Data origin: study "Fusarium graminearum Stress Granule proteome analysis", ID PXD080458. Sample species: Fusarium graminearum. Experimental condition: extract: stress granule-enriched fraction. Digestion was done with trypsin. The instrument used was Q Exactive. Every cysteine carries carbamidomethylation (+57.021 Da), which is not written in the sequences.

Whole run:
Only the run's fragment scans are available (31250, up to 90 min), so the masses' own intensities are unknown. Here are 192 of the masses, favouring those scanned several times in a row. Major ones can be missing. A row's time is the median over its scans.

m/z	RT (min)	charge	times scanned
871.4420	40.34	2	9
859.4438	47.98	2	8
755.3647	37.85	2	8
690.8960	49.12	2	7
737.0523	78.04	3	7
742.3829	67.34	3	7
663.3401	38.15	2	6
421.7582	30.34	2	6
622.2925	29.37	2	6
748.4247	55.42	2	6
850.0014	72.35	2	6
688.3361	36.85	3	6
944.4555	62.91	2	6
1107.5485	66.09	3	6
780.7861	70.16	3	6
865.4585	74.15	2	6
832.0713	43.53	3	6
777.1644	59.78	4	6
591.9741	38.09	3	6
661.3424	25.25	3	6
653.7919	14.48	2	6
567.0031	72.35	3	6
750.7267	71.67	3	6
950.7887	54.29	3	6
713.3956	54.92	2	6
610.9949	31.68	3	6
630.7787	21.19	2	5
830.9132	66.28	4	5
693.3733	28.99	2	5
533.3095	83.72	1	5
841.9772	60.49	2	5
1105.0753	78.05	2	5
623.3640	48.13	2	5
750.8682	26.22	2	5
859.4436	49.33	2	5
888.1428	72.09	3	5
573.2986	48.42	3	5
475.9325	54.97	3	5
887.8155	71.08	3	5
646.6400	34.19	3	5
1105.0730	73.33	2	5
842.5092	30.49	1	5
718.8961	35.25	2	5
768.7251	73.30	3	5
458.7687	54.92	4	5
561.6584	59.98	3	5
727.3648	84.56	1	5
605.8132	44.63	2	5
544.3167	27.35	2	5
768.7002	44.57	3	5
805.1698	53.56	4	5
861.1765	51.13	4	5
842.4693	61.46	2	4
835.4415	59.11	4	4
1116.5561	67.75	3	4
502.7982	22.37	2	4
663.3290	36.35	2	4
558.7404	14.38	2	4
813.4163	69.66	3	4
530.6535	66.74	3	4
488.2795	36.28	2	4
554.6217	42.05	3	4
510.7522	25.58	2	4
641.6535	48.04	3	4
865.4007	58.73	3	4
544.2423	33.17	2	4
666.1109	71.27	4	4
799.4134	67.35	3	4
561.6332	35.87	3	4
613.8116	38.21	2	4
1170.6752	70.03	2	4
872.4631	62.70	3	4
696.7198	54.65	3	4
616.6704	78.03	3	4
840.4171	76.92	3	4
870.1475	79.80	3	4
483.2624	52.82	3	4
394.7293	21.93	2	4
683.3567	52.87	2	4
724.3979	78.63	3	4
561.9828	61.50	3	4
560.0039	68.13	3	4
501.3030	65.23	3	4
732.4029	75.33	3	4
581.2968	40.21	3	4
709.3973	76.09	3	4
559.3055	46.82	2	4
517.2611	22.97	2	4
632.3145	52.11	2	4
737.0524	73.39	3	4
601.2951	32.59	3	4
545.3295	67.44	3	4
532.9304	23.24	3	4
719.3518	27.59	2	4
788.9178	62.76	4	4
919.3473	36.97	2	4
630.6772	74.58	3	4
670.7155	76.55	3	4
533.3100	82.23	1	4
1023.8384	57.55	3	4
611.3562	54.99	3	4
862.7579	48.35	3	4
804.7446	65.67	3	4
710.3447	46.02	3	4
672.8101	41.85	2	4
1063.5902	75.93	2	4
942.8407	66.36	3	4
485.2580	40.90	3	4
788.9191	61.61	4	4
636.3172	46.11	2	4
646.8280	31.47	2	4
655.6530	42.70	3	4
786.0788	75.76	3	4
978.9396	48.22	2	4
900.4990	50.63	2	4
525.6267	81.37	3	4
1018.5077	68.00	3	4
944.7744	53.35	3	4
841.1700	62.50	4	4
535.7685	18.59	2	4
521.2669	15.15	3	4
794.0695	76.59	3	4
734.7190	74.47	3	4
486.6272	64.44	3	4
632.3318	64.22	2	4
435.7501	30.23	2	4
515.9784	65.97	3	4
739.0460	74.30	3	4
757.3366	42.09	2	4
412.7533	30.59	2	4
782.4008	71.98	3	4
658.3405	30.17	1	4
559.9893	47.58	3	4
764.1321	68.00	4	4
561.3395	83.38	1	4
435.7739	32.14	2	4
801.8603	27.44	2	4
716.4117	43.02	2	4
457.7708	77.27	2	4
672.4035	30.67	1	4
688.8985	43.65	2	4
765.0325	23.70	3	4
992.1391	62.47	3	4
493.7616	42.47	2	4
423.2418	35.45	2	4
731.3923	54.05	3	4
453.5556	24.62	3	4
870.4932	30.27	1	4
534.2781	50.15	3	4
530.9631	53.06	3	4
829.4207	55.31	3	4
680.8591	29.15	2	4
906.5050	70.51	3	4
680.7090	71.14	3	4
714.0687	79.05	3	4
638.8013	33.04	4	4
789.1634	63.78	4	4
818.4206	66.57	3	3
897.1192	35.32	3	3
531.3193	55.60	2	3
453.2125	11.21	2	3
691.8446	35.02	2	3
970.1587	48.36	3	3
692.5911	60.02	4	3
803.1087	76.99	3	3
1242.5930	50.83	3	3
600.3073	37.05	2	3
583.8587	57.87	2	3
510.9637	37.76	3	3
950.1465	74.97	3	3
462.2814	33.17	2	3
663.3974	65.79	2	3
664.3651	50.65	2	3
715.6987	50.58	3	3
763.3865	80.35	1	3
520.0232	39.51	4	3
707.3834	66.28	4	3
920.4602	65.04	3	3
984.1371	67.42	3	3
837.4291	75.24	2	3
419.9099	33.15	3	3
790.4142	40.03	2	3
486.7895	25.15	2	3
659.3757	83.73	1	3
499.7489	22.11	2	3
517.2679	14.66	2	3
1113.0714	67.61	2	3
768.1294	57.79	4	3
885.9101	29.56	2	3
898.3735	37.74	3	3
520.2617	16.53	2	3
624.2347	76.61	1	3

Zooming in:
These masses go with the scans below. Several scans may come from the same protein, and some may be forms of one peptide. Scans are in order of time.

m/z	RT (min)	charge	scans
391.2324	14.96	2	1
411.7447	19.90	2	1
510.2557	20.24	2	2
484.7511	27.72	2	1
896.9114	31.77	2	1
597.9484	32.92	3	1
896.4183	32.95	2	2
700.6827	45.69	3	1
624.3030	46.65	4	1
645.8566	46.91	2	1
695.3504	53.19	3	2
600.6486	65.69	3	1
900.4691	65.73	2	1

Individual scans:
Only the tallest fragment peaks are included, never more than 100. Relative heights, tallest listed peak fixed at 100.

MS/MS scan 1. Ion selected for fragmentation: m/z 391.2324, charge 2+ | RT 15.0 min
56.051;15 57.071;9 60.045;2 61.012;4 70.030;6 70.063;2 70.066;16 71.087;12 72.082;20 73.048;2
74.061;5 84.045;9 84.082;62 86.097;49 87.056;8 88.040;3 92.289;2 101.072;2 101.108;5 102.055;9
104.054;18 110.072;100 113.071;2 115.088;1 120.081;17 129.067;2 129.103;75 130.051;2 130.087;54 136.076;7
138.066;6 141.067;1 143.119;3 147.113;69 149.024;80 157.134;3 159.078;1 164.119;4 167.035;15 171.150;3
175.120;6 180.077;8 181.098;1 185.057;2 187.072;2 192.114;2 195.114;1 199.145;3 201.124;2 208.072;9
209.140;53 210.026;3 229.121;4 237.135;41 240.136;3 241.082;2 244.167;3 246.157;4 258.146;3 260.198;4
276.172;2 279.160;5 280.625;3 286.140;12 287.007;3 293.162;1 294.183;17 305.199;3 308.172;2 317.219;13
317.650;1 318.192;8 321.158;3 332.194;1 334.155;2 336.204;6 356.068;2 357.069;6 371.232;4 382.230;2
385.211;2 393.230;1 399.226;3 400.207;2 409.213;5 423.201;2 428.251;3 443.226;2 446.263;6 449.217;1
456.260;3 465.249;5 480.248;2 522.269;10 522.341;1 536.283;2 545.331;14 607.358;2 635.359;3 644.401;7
Fragment annotation: 147.11: y1, 260.20: y2, 317.22: y3, 446.26: y4, 545.33: y5, 644.40: y6, 237.14: b2, 336.20: b3, 465.25: b4, 522.27: b5, 635.36: b6, 129.10: y1-18, 130.09: y1-17, 428.25: y4-18, 318.19: b3-18, 209.14: a2, 607.36: a6, 382.23: parent-18^2+, 159.08: int EG-28, 171.15: int VV-28, 187.07: int EG, 199.15: int VV, 201.12: int VE-28, 229.12: int VE, 286.14: int VEG, 385.21: int VVEG, 399.23: int VEGL, 72.08: imm V, 84.05: imm E-18, 84.08: imm K-17, 86.10: imm L/I, 101.11: imm K, 102.06: imm E, 110.07: imm H
First choice: HVVEGLK
How sure: 99%
Alternatives: none

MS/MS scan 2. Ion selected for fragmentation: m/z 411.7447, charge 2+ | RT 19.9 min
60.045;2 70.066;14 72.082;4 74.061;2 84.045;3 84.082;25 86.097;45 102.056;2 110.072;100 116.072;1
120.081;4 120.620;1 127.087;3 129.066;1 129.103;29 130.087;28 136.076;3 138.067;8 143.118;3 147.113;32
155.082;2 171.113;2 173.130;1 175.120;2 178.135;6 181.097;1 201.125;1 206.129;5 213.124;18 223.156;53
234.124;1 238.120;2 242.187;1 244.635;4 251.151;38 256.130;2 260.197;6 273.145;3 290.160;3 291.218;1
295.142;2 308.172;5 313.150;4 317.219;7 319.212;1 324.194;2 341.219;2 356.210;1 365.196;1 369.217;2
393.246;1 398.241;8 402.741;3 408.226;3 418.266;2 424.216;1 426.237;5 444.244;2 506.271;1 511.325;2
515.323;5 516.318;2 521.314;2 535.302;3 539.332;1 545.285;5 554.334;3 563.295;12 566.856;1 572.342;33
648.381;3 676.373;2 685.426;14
Fragment annotation: 147.11: y1, 260.20: y2, 317.22: y3, 418.27: y4, 515.32: y5, 572.34: y6, 685.43: y7, 251.15: b2, 308.17: b3, 506.27: b5, 563.30: b6, 676.37: b7, 129.10: y1-18, 130.09: y1-17, 242.19: y2-18, 201.13: y4-17^2+, 554.33: y6-18, 290.16: b3-18, 244.64: b5-18^2+, 545.29: b6-18, 273.15: b6-18^2+, 223.16: a2, 535.30: a6, 648.38: a7, 402.74: parent-18^2+, 127.09: int GP-28, 143.12: int LG-28, 155.08: int GP, 171.11: int LG, 238.12: int GPT-18, 256.13: int GPT, 313.15: int GPTG, 369.22: int LGPT, 70.07: imm P, 74.06: imm T, 84.08: imm K-17, 86.10: imm L/I, 110.07: imm H
First choice: HLGPTGLK
How sure: 99%
Alternatives: none

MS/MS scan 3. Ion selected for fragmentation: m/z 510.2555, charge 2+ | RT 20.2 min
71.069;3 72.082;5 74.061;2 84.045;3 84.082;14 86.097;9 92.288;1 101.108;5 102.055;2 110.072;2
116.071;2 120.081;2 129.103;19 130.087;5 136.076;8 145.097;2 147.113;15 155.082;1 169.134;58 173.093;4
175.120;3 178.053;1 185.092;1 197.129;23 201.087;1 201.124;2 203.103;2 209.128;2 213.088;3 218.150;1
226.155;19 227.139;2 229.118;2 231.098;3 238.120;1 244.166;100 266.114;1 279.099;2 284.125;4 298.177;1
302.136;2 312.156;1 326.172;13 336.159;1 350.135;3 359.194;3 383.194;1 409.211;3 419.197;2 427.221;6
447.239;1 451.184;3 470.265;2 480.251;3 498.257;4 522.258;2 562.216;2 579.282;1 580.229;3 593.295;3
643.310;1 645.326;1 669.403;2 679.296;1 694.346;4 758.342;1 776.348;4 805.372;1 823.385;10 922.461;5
Fragment annotation: 147.11: y1, 244.17: y2, 359.19: y3, 522.26: y4, 593.30: y5, 694.35: y6, 823.39: y7, 922.46: y8, 197.13: b2, 326.17: b3, 427.22: b4, 498.26: b5, 776.35: b7, 129.10: y1-18, 130.09: y1-17, 226.16: y2-18, 227.14: y2-17, 805.37: y7-18, 409.21: b4-18, 480.25: b5-18, 643.31: b6-18, 758.34: b7-18, 169.13: a2, 298.18: a3, 470.27: a5, 145.10: int TA-28, 155.08: int TA-18, 173.09: int TA, 185.09: int DP-28, 201.12: int VE-28, 203.10: int ET-28, 213.09: int DP, 229.12: int VE, 231.10: int ET, 279.10: int YD, 284.13: int ETA-18, 302.14: int ETA, 336.16: int TAY, 350.14: int AYD, 451.18: int TAYD, 72.08: imm V, 74.06: imm T, 84.05: imm E-18, 84.08: imm K-17, 101.11: imm K, 102.06: imm E, 136.08: imm Y
First choice: PVETAYDPK
How sure: 99%
Alternatives: none

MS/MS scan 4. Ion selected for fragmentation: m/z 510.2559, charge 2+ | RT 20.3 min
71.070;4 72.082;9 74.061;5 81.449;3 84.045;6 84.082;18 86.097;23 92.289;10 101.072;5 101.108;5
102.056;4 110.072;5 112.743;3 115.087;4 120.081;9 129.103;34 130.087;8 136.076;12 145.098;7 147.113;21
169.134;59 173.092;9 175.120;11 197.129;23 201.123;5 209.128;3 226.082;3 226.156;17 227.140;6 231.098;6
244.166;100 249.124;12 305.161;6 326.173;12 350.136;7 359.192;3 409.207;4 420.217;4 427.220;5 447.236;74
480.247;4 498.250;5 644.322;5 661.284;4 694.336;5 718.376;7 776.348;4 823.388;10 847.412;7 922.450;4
The same precursor as scan 3 and at about the same time. The peaks in common include that scan's b5, b7, y1, y2, y3, y6, y7 and y8.
Fragment annotation: 147.11: y1, 244.17: y2, 359.19: y3, 694.34: y6, 823.39: y7, 922.45: y8, 197.13: b2, 326.17: b3, 427.22: b4, 498.25: b5, 776.35: b7, 129.10: y1-18, 130.09: y1-17, 226.16: y2-18, 227.14: y2-17, 409.21: b4-18, 480.25: b5-18, 169.13: a2, 145.10: int TA-28, 173.09: int TA, 231.10: int ET, 350.14: int AYD, 72.08: imm V, 74.06: imm T, 84.05: imm E-18, 84.08: imm K-17, 101.11: imm K, 102.06: imm E, 136.08: imm Y
First choice: PVETAYDPK
How sure: 99%
Alternatives: none

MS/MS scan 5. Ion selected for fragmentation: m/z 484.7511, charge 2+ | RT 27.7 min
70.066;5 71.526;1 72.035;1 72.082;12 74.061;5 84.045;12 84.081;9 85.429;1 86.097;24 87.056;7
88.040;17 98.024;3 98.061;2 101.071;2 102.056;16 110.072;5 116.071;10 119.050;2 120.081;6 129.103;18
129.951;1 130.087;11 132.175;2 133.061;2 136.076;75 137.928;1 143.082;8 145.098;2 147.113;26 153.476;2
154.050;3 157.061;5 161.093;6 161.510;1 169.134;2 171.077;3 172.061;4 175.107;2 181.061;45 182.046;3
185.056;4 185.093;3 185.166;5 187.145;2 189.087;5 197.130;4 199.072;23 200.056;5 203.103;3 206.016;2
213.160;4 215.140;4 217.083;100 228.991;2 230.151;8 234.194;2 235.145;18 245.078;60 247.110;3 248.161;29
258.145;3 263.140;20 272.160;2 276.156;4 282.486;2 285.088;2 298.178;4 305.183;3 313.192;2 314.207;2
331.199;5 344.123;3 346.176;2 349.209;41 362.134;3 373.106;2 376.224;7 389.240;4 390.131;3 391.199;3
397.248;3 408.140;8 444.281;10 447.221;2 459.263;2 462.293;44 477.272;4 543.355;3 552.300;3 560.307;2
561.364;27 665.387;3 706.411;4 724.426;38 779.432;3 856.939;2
Fragment annotation: 147.11: y1, 248.16: y2, 349.21: y3, 462.29: y4, 561.36: y5, 724.43: y6, 245.08: b2, 408.14: b3, 129.10: y1-18, 130.09: y1-17, 230.15: y2-18, 331.20: y3-18, 444.28: y4-18, 543.36: y5-18, 706.41: y6-18, 390.13: b3-18, 88.04: a1, 217.08: a2, 175.11: int TT-28, 185.09: int TT-18, 185.17: int VL-28, 187.15: int LT-28, 197.13: int LT-18, 203.10: int TT, 213.16: int VL, 215.14: int LT, 235.15: int YV-28, 263.14: int YV, 314.21: int VLT, 376.22: int YVL, 477.27: int YVLT, 72.08: imm V, 74.06: imm T, 84.05: imm E-18, 84.08: imm K-17, 86.10: imm L/I, 102.06: imm E, 136.08: imm Y
First choice: DEYVLTTK
How sure: 99%
Alternatives: none

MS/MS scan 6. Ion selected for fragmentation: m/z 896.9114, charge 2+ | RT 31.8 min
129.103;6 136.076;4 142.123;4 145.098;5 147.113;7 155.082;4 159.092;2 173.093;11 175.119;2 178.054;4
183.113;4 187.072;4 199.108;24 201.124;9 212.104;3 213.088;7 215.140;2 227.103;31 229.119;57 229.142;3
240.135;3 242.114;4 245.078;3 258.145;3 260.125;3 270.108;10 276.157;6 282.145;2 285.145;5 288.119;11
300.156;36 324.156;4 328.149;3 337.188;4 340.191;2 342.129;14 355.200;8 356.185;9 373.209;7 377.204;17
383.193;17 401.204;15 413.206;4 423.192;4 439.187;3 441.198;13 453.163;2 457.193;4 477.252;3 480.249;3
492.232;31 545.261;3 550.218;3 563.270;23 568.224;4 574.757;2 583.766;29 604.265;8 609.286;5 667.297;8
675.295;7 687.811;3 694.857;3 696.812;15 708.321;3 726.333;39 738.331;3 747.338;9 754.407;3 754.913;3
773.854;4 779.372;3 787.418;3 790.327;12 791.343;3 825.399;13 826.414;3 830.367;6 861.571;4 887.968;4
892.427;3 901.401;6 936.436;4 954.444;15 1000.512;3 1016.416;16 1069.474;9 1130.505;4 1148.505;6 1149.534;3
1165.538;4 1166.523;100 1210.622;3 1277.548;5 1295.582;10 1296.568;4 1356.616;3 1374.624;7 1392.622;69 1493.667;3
Fragment annotation: 147.11: y1, 276.16: y2, 377.20: y3, 492.23: y4, 563.27: y5, 726.33: y6, 825.40: y7, 954.44: y8, 1069.47: y9, 1166.52: y10, 583.77: y10^2+, 1392.62: y12, 696.81: y12^2+, 1493.67: y13, 747.34: y13^2+, 229.12: b2, 300.16: b3, 401.20: b4, 129.10: y1-18, 258.15: y2-18, 545.26: y5-18, 708.32: y6-18, 936.44: y8-18, 1148.51: y10-18, 574.76: y10-18^2+, 1277.55: y11-18, 687.81: y12-18^2+, 738.33: y13-18^2+, 773.85: y14-18^2+, 282.15: b3-18, 383.19: b4-18, 480.25: b5-18, 609.29: b6-18, 201.12: a2, 373.21: a4, 145.10: int AT-28, 155.08: int AT-18, 173.09: int AT, 187.07: int DA, 199.11: int TP, 213.09: int PD, 227.10: int PE, 245.08: int DE, 270.11: int DAT-18, 288.12: int DAT, 324.16: int PEP, 328.15: int TPE, 342.13: int EPD, 441.20: int PDEV, 568.22: int PEPDE, 604.27: int PDEVY, 667.30: int PEPDEV, 136.08: imm Y
First choice: LDATPEPDEVYAN(deam)TEK
How sure: 99%
Alternatives: none

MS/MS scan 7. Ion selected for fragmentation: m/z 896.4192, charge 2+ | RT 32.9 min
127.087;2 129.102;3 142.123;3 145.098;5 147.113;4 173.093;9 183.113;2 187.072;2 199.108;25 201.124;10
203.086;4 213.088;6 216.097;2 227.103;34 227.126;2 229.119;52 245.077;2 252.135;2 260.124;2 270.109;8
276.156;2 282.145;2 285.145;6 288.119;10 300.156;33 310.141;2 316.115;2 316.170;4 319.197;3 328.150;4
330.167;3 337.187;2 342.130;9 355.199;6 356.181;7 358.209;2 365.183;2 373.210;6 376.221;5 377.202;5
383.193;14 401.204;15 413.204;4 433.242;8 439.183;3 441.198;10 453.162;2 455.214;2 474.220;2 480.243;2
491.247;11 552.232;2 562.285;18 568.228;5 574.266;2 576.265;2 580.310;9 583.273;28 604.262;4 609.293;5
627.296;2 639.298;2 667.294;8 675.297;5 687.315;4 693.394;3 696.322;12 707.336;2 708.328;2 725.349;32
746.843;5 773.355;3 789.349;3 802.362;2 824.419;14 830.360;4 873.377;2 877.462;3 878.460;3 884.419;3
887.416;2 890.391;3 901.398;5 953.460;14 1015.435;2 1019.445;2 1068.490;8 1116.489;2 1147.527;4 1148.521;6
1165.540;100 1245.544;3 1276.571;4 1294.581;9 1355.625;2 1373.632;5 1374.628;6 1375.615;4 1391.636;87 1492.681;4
Compared with scan 6, this peptide measures about 0.98 Da lighter. The peaks in common include scan 6's b2, b3, b4, y1, y2 and y3. Moved by the same mass: that scan's y4 to 491.25, y5 to 562.29, y6 to 725.35, y7 to 824.42, y8 to 953.46.
Fragment annotation: 147.11: y1, 276.16: y2, 377.20: y3, 491.25: y4, 562.29: y5, 725.35: y6, 824.42: y7, 953.46: y8, 1068.49: y9, 1165.54: y10, 583.27: y10^2+, 1294.58: y11, 1391.64: y12, 696.32: y12^2+, 1492.68: y13, 746.84: y13^2+, 229.12: b2, 300.16: b3, 401.20: b4, 627.30: b6, 129.10: y1-18, 474.22: y4-17, 707.34: y6-18, 708.33: y6-17, 1147.53: y10-18, 1148.52: y10-17, 574.27: y10-18^2+, 1276.57: y11-18, 1373.63: y12-18, 687.32: y12-18^2+, 773.36: y14-18^2+, 282.15: b3-18, 383.19: b4-18, 480.24: b5-18, 609.29: b6-18, 201.12: a2, 373.21: a4, 887.42: parent-18^2+, 145.10: int AT-28, 173.09: int AT, 187.07: int DA, 199.11: int TP, 213.09: int PD, 216.10: int NT, 227.10: int PE, 245.08: int DE, 270.11: int DAT-18, 288.12: int DAT, 310.14: int TPE-18, 328.15: int TPE, 342.13: int EPD, 439.18: int PEPD, 441.20: int PDEV, 568.23: int PEPDE, 604.26: int PDEVY, 667.29: int PEPDEV, 675.30: int PDEVYA, 1374.63: y12-18 13C
First choice: LDATPEPDEVYANTEK
How sure: 99%
Alternatives: none

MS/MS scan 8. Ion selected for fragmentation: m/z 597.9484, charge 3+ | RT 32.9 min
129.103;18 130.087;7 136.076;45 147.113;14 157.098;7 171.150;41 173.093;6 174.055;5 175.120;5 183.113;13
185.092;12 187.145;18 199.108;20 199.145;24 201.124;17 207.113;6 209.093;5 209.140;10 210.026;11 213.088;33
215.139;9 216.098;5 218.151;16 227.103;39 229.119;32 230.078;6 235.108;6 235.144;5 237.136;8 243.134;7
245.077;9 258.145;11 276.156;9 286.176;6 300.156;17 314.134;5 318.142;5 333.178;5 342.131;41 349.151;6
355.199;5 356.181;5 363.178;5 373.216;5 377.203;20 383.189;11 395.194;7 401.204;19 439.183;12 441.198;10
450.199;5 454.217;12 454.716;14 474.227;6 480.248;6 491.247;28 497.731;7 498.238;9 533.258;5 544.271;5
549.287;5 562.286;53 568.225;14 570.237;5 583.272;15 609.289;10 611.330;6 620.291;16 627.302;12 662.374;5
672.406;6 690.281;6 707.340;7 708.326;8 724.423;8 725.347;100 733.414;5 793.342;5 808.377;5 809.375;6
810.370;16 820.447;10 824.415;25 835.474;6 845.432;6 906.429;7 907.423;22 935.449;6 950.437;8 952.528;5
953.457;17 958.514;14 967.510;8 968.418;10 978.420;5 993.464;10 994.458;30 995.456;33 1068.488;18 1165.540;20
Same neutral mass as scan 7, at another charge and at about the same time. Shared peaks include scan 7's y4, y5, y6, y7, y8, y9, y10 and y10^2+.
Fragment annotation: 147.11: y1, 276.16: y2, 377.20: y3, 491.25: y4, 562.29: y5, 725.35: y6, 363.18: y6^2+, 824.42: y7, 953.46: y8, 1068.49: y9, 1165.54: y10, 583.27: y10^2+, 229.12: b2, 300.16: b3, 401.20: b4, 627.30: b6, 968.42: b9, 129.10: y1-18, 130.09: y1-17, 258.15: y2-18, 544.27: y5-18, 707.34: y6-18, 708.33: y6-17, 935.45: y8-18, 383.19: b4-18, 480.25: b5-18, 609.29: b6-18, 201.12: a2, 173.09: int AT, 185.09: int PD-28, 199.11: int TP, 207.11: int YA-28, 209.09: int PE-18, 213.09: int PD, 216.10: int NT, 227.10: int PE, 235.11: int YA, 245.08: int DE, 342.13: int EPD, 349.15: int YAN, 439.18: int PEPD, 441.20: int PDEV, 450.20: int YANT, 568.23: int PEPDE, 136.08: imm Y
First choice: LDATPEPDEVYANTEK
How sure: 99%
Alternatives: none

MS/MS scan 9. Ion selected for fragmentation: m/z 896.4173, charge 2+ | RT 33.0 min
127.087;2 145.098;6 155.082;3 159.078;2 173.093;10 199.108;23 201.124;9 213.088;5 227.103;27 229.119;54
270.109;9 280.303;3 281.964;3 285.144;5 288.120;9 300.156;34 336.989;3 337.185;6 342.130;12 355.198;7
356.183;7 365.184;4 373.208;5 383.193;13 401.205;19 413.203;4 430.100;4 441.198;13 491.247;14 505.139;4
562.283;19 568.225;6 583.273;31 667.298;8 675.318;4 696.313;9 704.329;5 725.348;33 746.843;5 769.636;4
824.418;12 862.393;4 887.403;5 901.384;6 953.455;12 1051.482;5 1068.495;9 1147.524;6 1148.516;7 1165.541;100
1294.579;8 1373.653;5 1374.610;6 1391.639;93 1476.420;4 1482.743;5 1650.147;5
Same neutral mass as scan 8, at another charge and at about the same time. Shared peaks include that scan's y4, y5, y6, y7, y8, y9, y10 and y10^2+.
Fragment annotation: 491.25: y4, 562.28: y5, 725.35: y6, 824.42: y7, 953.46: y8, 1068.50: y9, 1165.54: y10, 583.27: y10^2+, 1294.58: y11, 1391.64: y12, 696.31: y12^2+, 746.84: y13^2+, 229.12: b2, 300.16: b3, 401.21: b4, 1147.52: y10-18, 1148.52: y10-17, 1374.61: y12-17, 383.19: b4-18, 201.12: a2, 373.21: a4, 887.40: parent-18^2+, 145.10: int AT-28, 155.08: int AT-18, 173.09: int AT, 199.11: int TP, 213.09: int PD, 227.10: int PE, 270.11: int DAT-18, 288.12: int DAT, 342.13: int EPD, 441.20: int PDEV, 568.23: int PEPDE, 667.30: int PEPDEV
First choice: LDATPEPDEVYANTEK
How sure: 99%
Alternatives: none

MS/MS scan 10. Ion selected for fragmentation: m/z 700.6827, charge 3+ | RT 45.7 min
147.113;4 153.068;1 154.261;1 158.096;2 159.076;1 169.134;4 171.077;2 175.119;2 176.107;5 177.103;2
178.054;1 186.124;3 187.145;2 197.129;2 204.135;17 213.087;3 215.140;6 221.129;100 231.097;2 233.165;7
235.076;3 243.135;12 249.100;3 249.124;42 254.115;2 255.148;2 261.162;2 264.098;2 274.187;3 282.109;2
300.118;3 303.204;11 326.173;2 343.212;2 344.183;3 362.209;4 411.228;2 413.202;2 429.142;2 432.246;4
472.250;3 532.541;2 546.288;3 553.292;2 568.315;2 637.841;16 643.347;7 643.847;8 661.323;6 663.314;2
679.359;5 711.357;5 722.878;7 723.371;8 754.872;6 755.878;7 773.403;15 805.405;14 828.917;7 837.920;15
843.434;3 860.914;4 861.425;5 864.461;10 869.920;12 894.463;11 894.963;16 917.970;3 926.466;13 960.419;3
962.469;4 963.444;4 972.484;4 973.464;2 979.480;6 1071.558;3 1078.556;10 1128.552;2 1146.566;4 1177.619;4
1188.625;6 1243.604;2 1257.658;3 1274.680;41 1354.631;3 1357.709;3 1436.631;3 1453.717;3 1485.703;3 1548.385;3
Fragment annotation: 147.11: y1, 204.14: y2, 303.20: y3, 432.25: y4, 864.46: y7, 979.48: y8, 1078.56: y9, 1177.62: y10, 1274.68: y11, 637.84: y11^2+, 711.36: y12^2+, 754.87: y13^2+, 805.41: y14^2+, 869.92: y15^2+, 926.47: y16^2+, 249.12: b2, 362.21: b3, 186.12: y2-18, 962.47: y8-17, 1257.66: y11-17, 1357.71: y12-64, 679.36: y12-64^2+, 722.88: y13-64^2+, 773.40: y14-64^2+, 837.92: y15-64^2+, 860.91: y15-18^2+, 894.46: y16-64^2+, 661.32: b6-18, 221.13: a2, 169.13: int PV-28, 197.13: int PV, 213.09: int ET-18, 215.14: int IE-28, 231.10: int ET, 233.17: int FI-28, 235.08: int SM(ox), 243.14: int IE, 261.16: int FI, 326.17: int IET-18, 344.18: int IET, 894.96: y16-64^2+ 13C
First choice: TFIETSM(ox)PVVDRFEEVGK
How sure: 99%
Alternatives: none

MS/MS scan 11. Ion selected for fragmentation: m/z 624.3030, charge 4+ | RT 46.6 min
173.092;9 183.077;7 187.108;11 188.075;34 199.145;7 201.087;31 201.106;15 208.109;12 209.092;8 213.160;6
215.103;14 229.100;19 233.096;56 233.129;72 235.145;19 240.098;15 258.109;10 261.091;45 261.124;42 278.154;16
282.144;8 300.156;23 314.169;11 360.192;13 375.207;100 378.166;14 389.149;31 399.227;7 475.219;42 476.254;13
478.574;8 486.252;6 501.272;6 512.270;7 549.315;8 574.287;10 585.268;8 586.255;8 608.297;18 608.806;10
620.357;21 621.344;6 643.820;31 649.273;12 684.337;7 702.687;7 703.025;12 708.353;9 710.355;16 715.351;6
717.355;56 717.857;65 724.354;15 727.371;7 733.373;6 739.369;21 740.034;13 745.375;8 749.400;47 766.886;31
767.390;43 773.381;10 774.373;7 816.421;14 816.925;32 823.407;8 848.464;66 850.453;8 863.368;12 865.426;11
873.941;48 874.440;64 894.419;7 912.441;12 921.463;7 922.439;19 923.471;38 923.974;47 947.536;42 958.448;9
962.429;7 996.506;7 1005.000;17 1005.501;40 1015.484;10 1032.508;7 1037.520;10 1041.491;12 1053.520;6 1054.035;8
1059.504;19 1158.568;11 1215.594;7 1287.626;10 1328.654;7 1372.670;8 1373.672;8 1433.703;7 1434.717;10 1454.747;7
Fragment annotation: 278.15: y2, 375.21: y3, 476.25: y4, 710.36: y6, 922.44: y8, 1215.59: y10, 608.30: y10^2+, 643.82: y11^2+, 1433.70: y12, 717.36: y12^2+, 478.57: y12^3+, 766.89: y13^2+, 816.42: y14^2+, 873.94: y15^2+, 923.47: y16^2+, 1005.00: y17^2+, 1053.52: y18^2+, 702.69: y18^3+, 745.38: y19^3+, 261.09: b2, 389.15: b3, 649.27: b5, 863.37: b7, 962.43: b8, 261.12: y2-17, 708.35: y12-18^2+, 865.43: y15-17^2+, 233.10: a2, 314.17: int VDV, 360.19: int PYV, 378.17: int YVD, 475.22: int PYVD, 512.27: int FAHR, 574.29: int PYVDV, 703.03: y18^3+ 13C, 717.86: y12^2+ 13C, 767.39: y13^2+ 13C, 874.44: y15^2+ 13C, 923.97: y16^2+ 13C, 1005.50: y17^2+ 13C, 1434.72: y12 13C
First choice: MEQPYVDVVFAHRPDYATPMK
How sure: 99%
Alternatives: none
Likely interfering peptide: EAVVVEANFLR/2 at m/z 623.84, with 201.09: b2, 300.16: b3, 399.23: b4, 549.32: y4, 749.40: y6, 848.46: y7, 947.54: y8

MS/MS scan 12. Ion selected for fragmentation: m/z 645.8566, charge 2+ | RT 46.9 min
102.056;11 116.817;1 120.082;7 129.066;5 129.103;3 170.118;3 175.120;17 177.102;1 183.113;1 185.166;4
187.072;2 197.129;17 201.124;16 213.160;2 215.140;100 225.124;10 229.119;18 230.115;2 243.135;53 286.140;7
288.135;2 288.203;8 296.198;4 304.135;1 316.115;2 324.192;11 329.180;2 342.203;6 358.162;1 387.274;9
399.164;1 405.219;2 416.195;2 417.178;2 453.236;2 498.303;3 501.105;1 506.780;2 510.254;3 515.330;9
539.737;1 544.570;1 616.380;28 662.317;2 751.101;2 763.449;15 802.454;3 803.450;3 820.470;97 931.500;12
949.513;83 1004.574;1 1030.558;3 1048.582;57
Fragment annotation: 175.12: y1, 288.20: y2, 387.27: y3, 515.33: y4, 616.38: y5, 763.45: y6, 820.47: y7, 949.51: y8, 1048.58: y9, 243.14: b2, 342.20: b3, 498.30: y4-17, 802.45: y7-18, 803.45: y7-17, 931.50: y8-18, 225.12: b2-18, 324.19: b3-18, 453.24: b4-18, 510.25: b5-18, 102.06: a1, 215.14: a2, 185.17: int IV-28, 187.07: int EG, 201.12: int VE-28, 213.16: int IV, 229.12: int VE, 230.12: int TQ, 286.14: int VEG, 329.18: int TQV, 120.08: imm F
First choice: EIVEGFTQVIR
How sure: 99%
Alternatives: none

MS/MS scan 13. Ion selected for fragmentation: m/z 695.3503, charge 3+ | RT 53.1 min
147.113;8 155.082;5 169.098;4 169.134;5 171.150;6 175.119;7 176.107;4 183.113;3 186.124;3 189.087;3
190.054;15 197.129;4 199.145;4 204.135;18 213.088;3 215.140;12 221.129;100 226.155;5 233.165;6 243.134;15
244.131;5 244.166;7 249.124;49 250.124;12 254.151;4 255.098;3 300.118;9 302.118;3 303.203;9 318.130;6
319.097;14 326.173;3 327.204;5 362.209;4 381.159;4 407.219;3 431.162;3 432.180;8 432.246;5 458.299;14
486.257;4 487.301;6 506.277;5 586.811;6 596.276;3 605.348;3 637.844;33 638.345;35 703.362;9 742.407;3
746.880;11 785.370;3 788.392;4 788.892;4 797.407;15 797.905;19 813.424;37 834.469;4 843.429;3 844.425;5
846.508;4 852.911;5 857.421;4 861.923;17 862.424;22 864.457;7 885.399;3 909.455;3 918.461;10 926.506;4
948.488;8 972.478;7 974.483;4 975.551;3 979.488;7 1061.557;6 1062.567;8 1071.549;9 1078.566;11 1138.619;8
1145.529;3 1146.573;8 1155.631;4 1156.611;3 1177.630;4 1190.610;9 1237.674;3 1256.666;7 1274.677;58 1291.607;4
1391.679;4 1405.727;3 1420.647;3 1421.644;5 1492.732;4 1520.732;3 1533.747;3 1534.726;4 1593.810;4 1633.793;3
Against scan 10, the neutral mass is about 16.00 Da lighter. Recurring here: that scan's y3, y4, y7, y8, y9, y10, y11 and y11^2+. Shifted by that mass, divided by the ion's charge: scan 10's y12^2+ to 703.36, y13^2+ to 746.88, y14^2+ to 797.41, y15^2+ to 861.92, y16^2+ to 918.46.
Fragment annotation: 147.11: y1, 204.14: y2, 303.20: y3, 432.25: y4, 864.46: y7, 979.49: y8, 1078.57: y9, 1177.63: y10, 1274.68: y11, 637.84: y11^2+, 1405.73: y12, 703.36: y12^2+, 1492.73: y13, 746.88: y13^2+, 1593.81: y14, 797.41: y14^2+, 861.92: y15^2+, 918.46: y16^2+, 249.12: b2, 362.21: b3, 186.12: y2-18, 1256.67: y11-18, 788.39: y14-18^2+, 788.89: y14-17^2+, 852.91: y15-18^2+, 909.46: y16-18^2+, 221.13: a2, 169.13: int PV-28, 171.15: int VV-28, 189.09: int TS, 197.13: int PV, 199.15: int VV, 215.14: int IE-28, 243.13: int IE, 300.12: int ETS-18, 318.13: int ETS, 638.35: y11^2+ 13C, 797.91: y14^2+ 13C, 862.42: y15^2+ 13C
First choice: TFIETSMPVVDRFEEVGK
How sure: 99%
Alternatives: none

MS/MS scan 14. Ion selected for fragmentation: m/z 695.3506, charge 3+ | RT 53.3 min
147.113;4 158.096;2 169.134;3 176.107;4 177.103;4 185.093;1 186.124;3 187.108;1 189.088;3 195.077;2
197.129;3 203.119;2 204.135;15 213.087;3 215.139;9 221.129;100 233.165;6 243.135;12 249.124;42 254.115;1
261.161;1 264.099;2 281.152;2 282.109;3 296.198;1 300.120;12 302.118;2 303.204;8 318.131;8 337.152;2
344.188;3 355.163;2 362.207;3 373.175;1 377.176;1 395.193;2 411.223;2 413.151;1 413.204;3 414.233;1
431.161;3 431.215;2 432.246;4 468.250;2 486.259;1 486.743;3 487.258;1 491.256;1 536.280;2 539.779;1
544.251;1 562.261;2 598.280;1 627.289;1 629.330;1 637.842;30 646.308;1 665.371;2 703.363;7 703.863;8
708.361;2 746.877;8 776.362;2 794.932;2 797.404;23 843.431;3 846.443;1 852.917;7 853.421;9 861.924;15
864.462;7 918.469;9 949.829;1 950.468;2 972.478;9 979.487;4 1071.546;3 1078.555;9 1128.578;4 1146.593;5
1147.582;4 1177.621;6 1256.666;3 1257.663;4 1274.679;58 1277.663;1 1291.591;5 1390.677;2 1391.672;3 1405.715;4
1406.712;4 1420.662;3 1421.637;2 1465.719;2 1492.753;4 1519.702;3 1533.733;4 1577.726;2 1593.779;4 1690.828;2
Same precursor as scan 13 and at about the same time. Recurring here: that scan's y11^2+, y12, y12^2+, y13, y13^2+, y14^2+, y15^2+ and y16^2+.
Fragment annotation: 147.11: y1, 204.14: y2, 303.20: y3, 432.25: y4, 281.15: y5^2+, 708.36: y6, 864.46: y7, 979.49: y8, 1078.56: y9, 539.78: y9^2+, 1177.62: y10, 1274.68: y11, 637.84: y11^2+, 1405.72: y12, 703.36: y12^2+, 1492.75: y13, 746.88: y13^2+, 797.40: y14^2+, 861.92: y15^2+, 918.47: y16^2+, 249.12: b2, 362.21: b3, 491.26: b4, 186.12: y2-18, 187.11: y2-17, 414.23: y4-18, 846.44: y7-18, 1256.67: y11-18, 1257.66: y11-17, 629.33: y11-17^2+, 852.92: y15-18^2+, 853.42: y15-17^2+, 221.13: a2, 169.13: int PV-28, 189.09: int TS, 197.13: int PV, 215.14: int IE-28, 233.17: int FI-28, 243.14: int IE, 261.16: int FI, 296.20: int PVV, 300.12: int ETS-18, 318.13: int ETS, 411.22: int PVVD, 431.22: int IETS, 562.26: int RFEE, 703.86: y12^2+ 13C, 1406.71: y12 13C
First choice: TFIETSMPVVDRFEEVGK
How sure: 99%
Alternatives: none

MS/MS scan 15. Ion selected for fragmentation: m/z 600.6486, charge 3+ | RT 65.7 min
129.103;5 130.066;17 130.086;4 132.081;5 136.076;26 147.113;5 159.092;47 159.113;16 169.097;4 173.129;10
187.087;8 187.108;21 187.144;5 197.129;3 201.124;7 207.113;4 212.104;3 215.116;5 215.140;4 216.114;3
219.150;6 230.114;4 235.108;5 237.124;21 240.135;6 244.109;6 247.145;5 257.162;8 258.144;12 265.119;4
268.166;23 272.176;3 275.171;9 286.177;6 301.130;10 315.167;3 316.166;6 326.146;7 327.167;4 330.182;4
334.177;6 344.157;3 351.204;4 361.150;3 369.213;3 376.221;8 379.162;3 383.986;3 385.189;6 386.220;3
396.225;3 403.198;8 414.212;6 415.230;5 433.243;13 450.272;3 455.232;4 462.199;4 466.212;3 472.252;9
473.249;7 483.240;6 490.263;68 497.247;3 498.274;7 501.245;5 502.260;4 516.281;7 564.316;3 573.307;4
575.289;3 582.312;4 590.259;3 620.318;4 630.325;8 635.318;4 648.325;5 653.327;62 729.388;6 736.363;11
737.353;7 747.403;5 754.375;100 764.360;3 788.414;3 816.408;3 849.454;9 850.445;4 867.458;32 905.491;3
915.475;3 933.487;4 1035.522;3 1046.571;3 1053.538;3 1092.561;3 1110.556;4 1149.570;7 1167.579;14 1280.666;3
Fragment annotation: 147.11: y1, 275.17: y2, 376.22: y3, 490.26: y5, 653.33: y6, 327.17: y6^2+, 754.38: y7, 867.46: y8, 1053.54: y9, 1110.56: y10, 1167.58: y11, 1280.67: y12, 187.11: b2, 286.18: b3, 433.24: b4, 747.40: b8, 933.49: b9, 1046.57: b10, 129.10: y1-18, 130.09: y1-17, 257.16: y2-18, 258.14: y2-17, 472.25: y5-18, 237.12: y5-17^2+, 635.32: y6-18, 736.36: y7-18, 737.35: y7-17, 849.45: y8-18, 1035.52: y9-18, 1149.57: y11-18, 575.29: y11-18^2+, 169.10: b2-18, 268.17: b3-18, 415.23: b4-18, 729.39: b8-18, 915.48: b9-18, 159.11: a2, 905.49: a9, 173.13: int SL-28, 187.14: int LT-28, 197.13: int LT-18, 201.12: int SL, 207.11: int FS-28, 212.10: int TQ-18, 215.14: int LT, 216.11: int GW-28, 219.15: int VF-28, 230.11: int TQ, 235.11: int FS, 244.11: int GW, 247.15: int VF, 265.12: int TY, 301.13: int GGW, 315.17: int SLGG, 316.17: int SVF-18, 334.18: int SVF, 344.16: int GGTQ, 379.16: int TYGG, 414.21: int LGGW, 136.08: imm Y, 159.09: imm W
First choice: VSVFSLGGWLTYGGTQK
How sure: 99%
Alternatives: none

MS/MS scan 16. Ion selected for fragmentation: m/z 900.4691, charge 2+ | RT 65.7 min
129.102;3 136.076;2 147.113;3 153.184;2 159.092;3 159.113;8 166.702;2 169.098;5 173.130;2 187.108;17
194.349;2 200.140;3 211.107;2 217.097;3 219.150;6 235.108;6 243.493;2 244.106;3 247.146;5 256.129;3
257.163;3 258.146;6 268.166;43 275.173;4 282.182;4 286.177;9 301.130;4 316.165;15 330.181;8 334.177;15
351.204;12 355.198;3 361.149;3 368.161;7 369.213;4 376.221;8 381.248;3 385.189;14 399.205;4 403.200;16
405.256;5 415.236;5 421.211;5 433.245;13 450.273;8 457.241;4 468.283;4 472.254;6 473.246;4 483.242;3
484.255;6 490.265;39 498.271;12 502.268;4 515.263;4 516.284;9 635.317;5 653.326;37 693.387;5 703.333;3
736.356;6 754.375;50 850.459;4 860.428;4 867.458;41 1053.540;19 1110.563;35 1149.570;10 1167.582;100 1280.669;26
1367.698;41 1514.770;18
The same neutral mass as scan 15, at another charge and at about the same time. The peaks in common include scan 15's y5, y6, y7, y8, y9, y10, y11 and y12.
Fragment annotation: 147.11: y1, 275.17: y2, 376.22: y3, 490.27: y5, 653.33: y6, 754.38: y7, 867.46: y8, 1053.54: y9, 1110.56: y10, 1167.58: y11, 1280.67: y12, 1514.77: y14, 187.11: b2, 286.18: b3, 433.25: b4, 1367.70: b13, 129.10: y1-18, 257.16: y2-18, 258.15: y2-17, 472.25: y5-18, 635.32: y6-18, 1149.57: y11-18, 169.10: b2-18, 268.17: b3-18, 415.24: b4-18, 502.27: b5-18, 159.11: a2, 217.10: int FS-18, 219.15: int VF-28, 235.11: int FS, 247.15: int VF, 301.13: int GGW, 316.17: int SVF-18, 334.18: int SVF, 421.21: int SVFS, 136.08: imm Y, 159.09: imm W
First choice: VSVFSLGGWLTYGGTQK
How sure: 99%
Alternatives: none

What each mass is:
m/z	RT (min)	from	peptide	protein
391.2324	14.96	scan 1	HVVEGLK	NADP-dependent oxidoreductase domain-containing protein (A0A2H3GDA2)
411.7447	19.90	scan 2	HLGPTGLK	NADP-dependent oxidoreductase domain-containing protein (A0A2H3GDA2)
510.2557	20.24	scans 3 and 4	PVETAYDPK	NADP-dependent oxidoreductase domain-containing protein (A0A2H3GDA2)
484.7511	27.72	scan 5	DEYVLTTK	NADP-dependent oxidoreductase domain-containing protein (A0A2H3GDA2)
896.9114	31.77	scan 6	LDATPEPDEVYAN(deam)TEK	Uridylate kinase (A0A679NCY0)
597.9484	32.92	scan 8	LDATPEPDEVYANTEK	Uridylate kinase (A0A679NCY0)
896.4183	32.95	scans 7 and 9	LDATPEPDEVYANTEK	Uridylate kinase (A0A679NCY0)
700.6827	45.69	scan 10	TFIETSM(ox)PVVDRFEEVGK	Uridylate kinase (A0A679NCY0)
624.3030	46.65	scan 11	MEQPYVDVVFAHRPDYATPMK	NADP-dependent oxidoreductase domain-containing protein (A0A2H3GDA2)
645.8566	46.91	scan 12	EIVEGFTQVIR	NADP-dependent oxidoreductase domain-containing protein (A0A2H3GDA2)
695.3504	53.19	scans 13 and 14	TFIETSMPVVDRFEEVGK	Uridylate kinase (A0A679NCY0)
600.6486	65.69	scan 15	VSVFSLGGWLTYGGTQK	NADP-dependent oxidoreductase domain-containing protein (A0A2H3GDA2)
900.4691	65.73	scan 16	VSVFSLGGWLTYGGTQK	NADP-dependent oxidoreductase domain-containing protein (A0A2H3GDA2)

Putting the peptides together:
- Scans 1, 2, 3, 4, 5, 11, 12, 15 and 16: 7 peptides of NADP-dependent oxidoreductase domain-containing protein (FUG_LOCUS144991, A0A2H3GDA2, Gibberella zeae). These scans cover residues 2-10, 16-40, 86-93, 112-118 and 124-155 of its 355 residues.
- Scans 6, 7, 8, 9, 10, 13 and 14: 2 peptides of Uridylate kinase (FUG_LOCUS425948, A0A679NCY0, Gibberella zeae). These scans cover residues 219-236 and 240-255 of its 265 residues.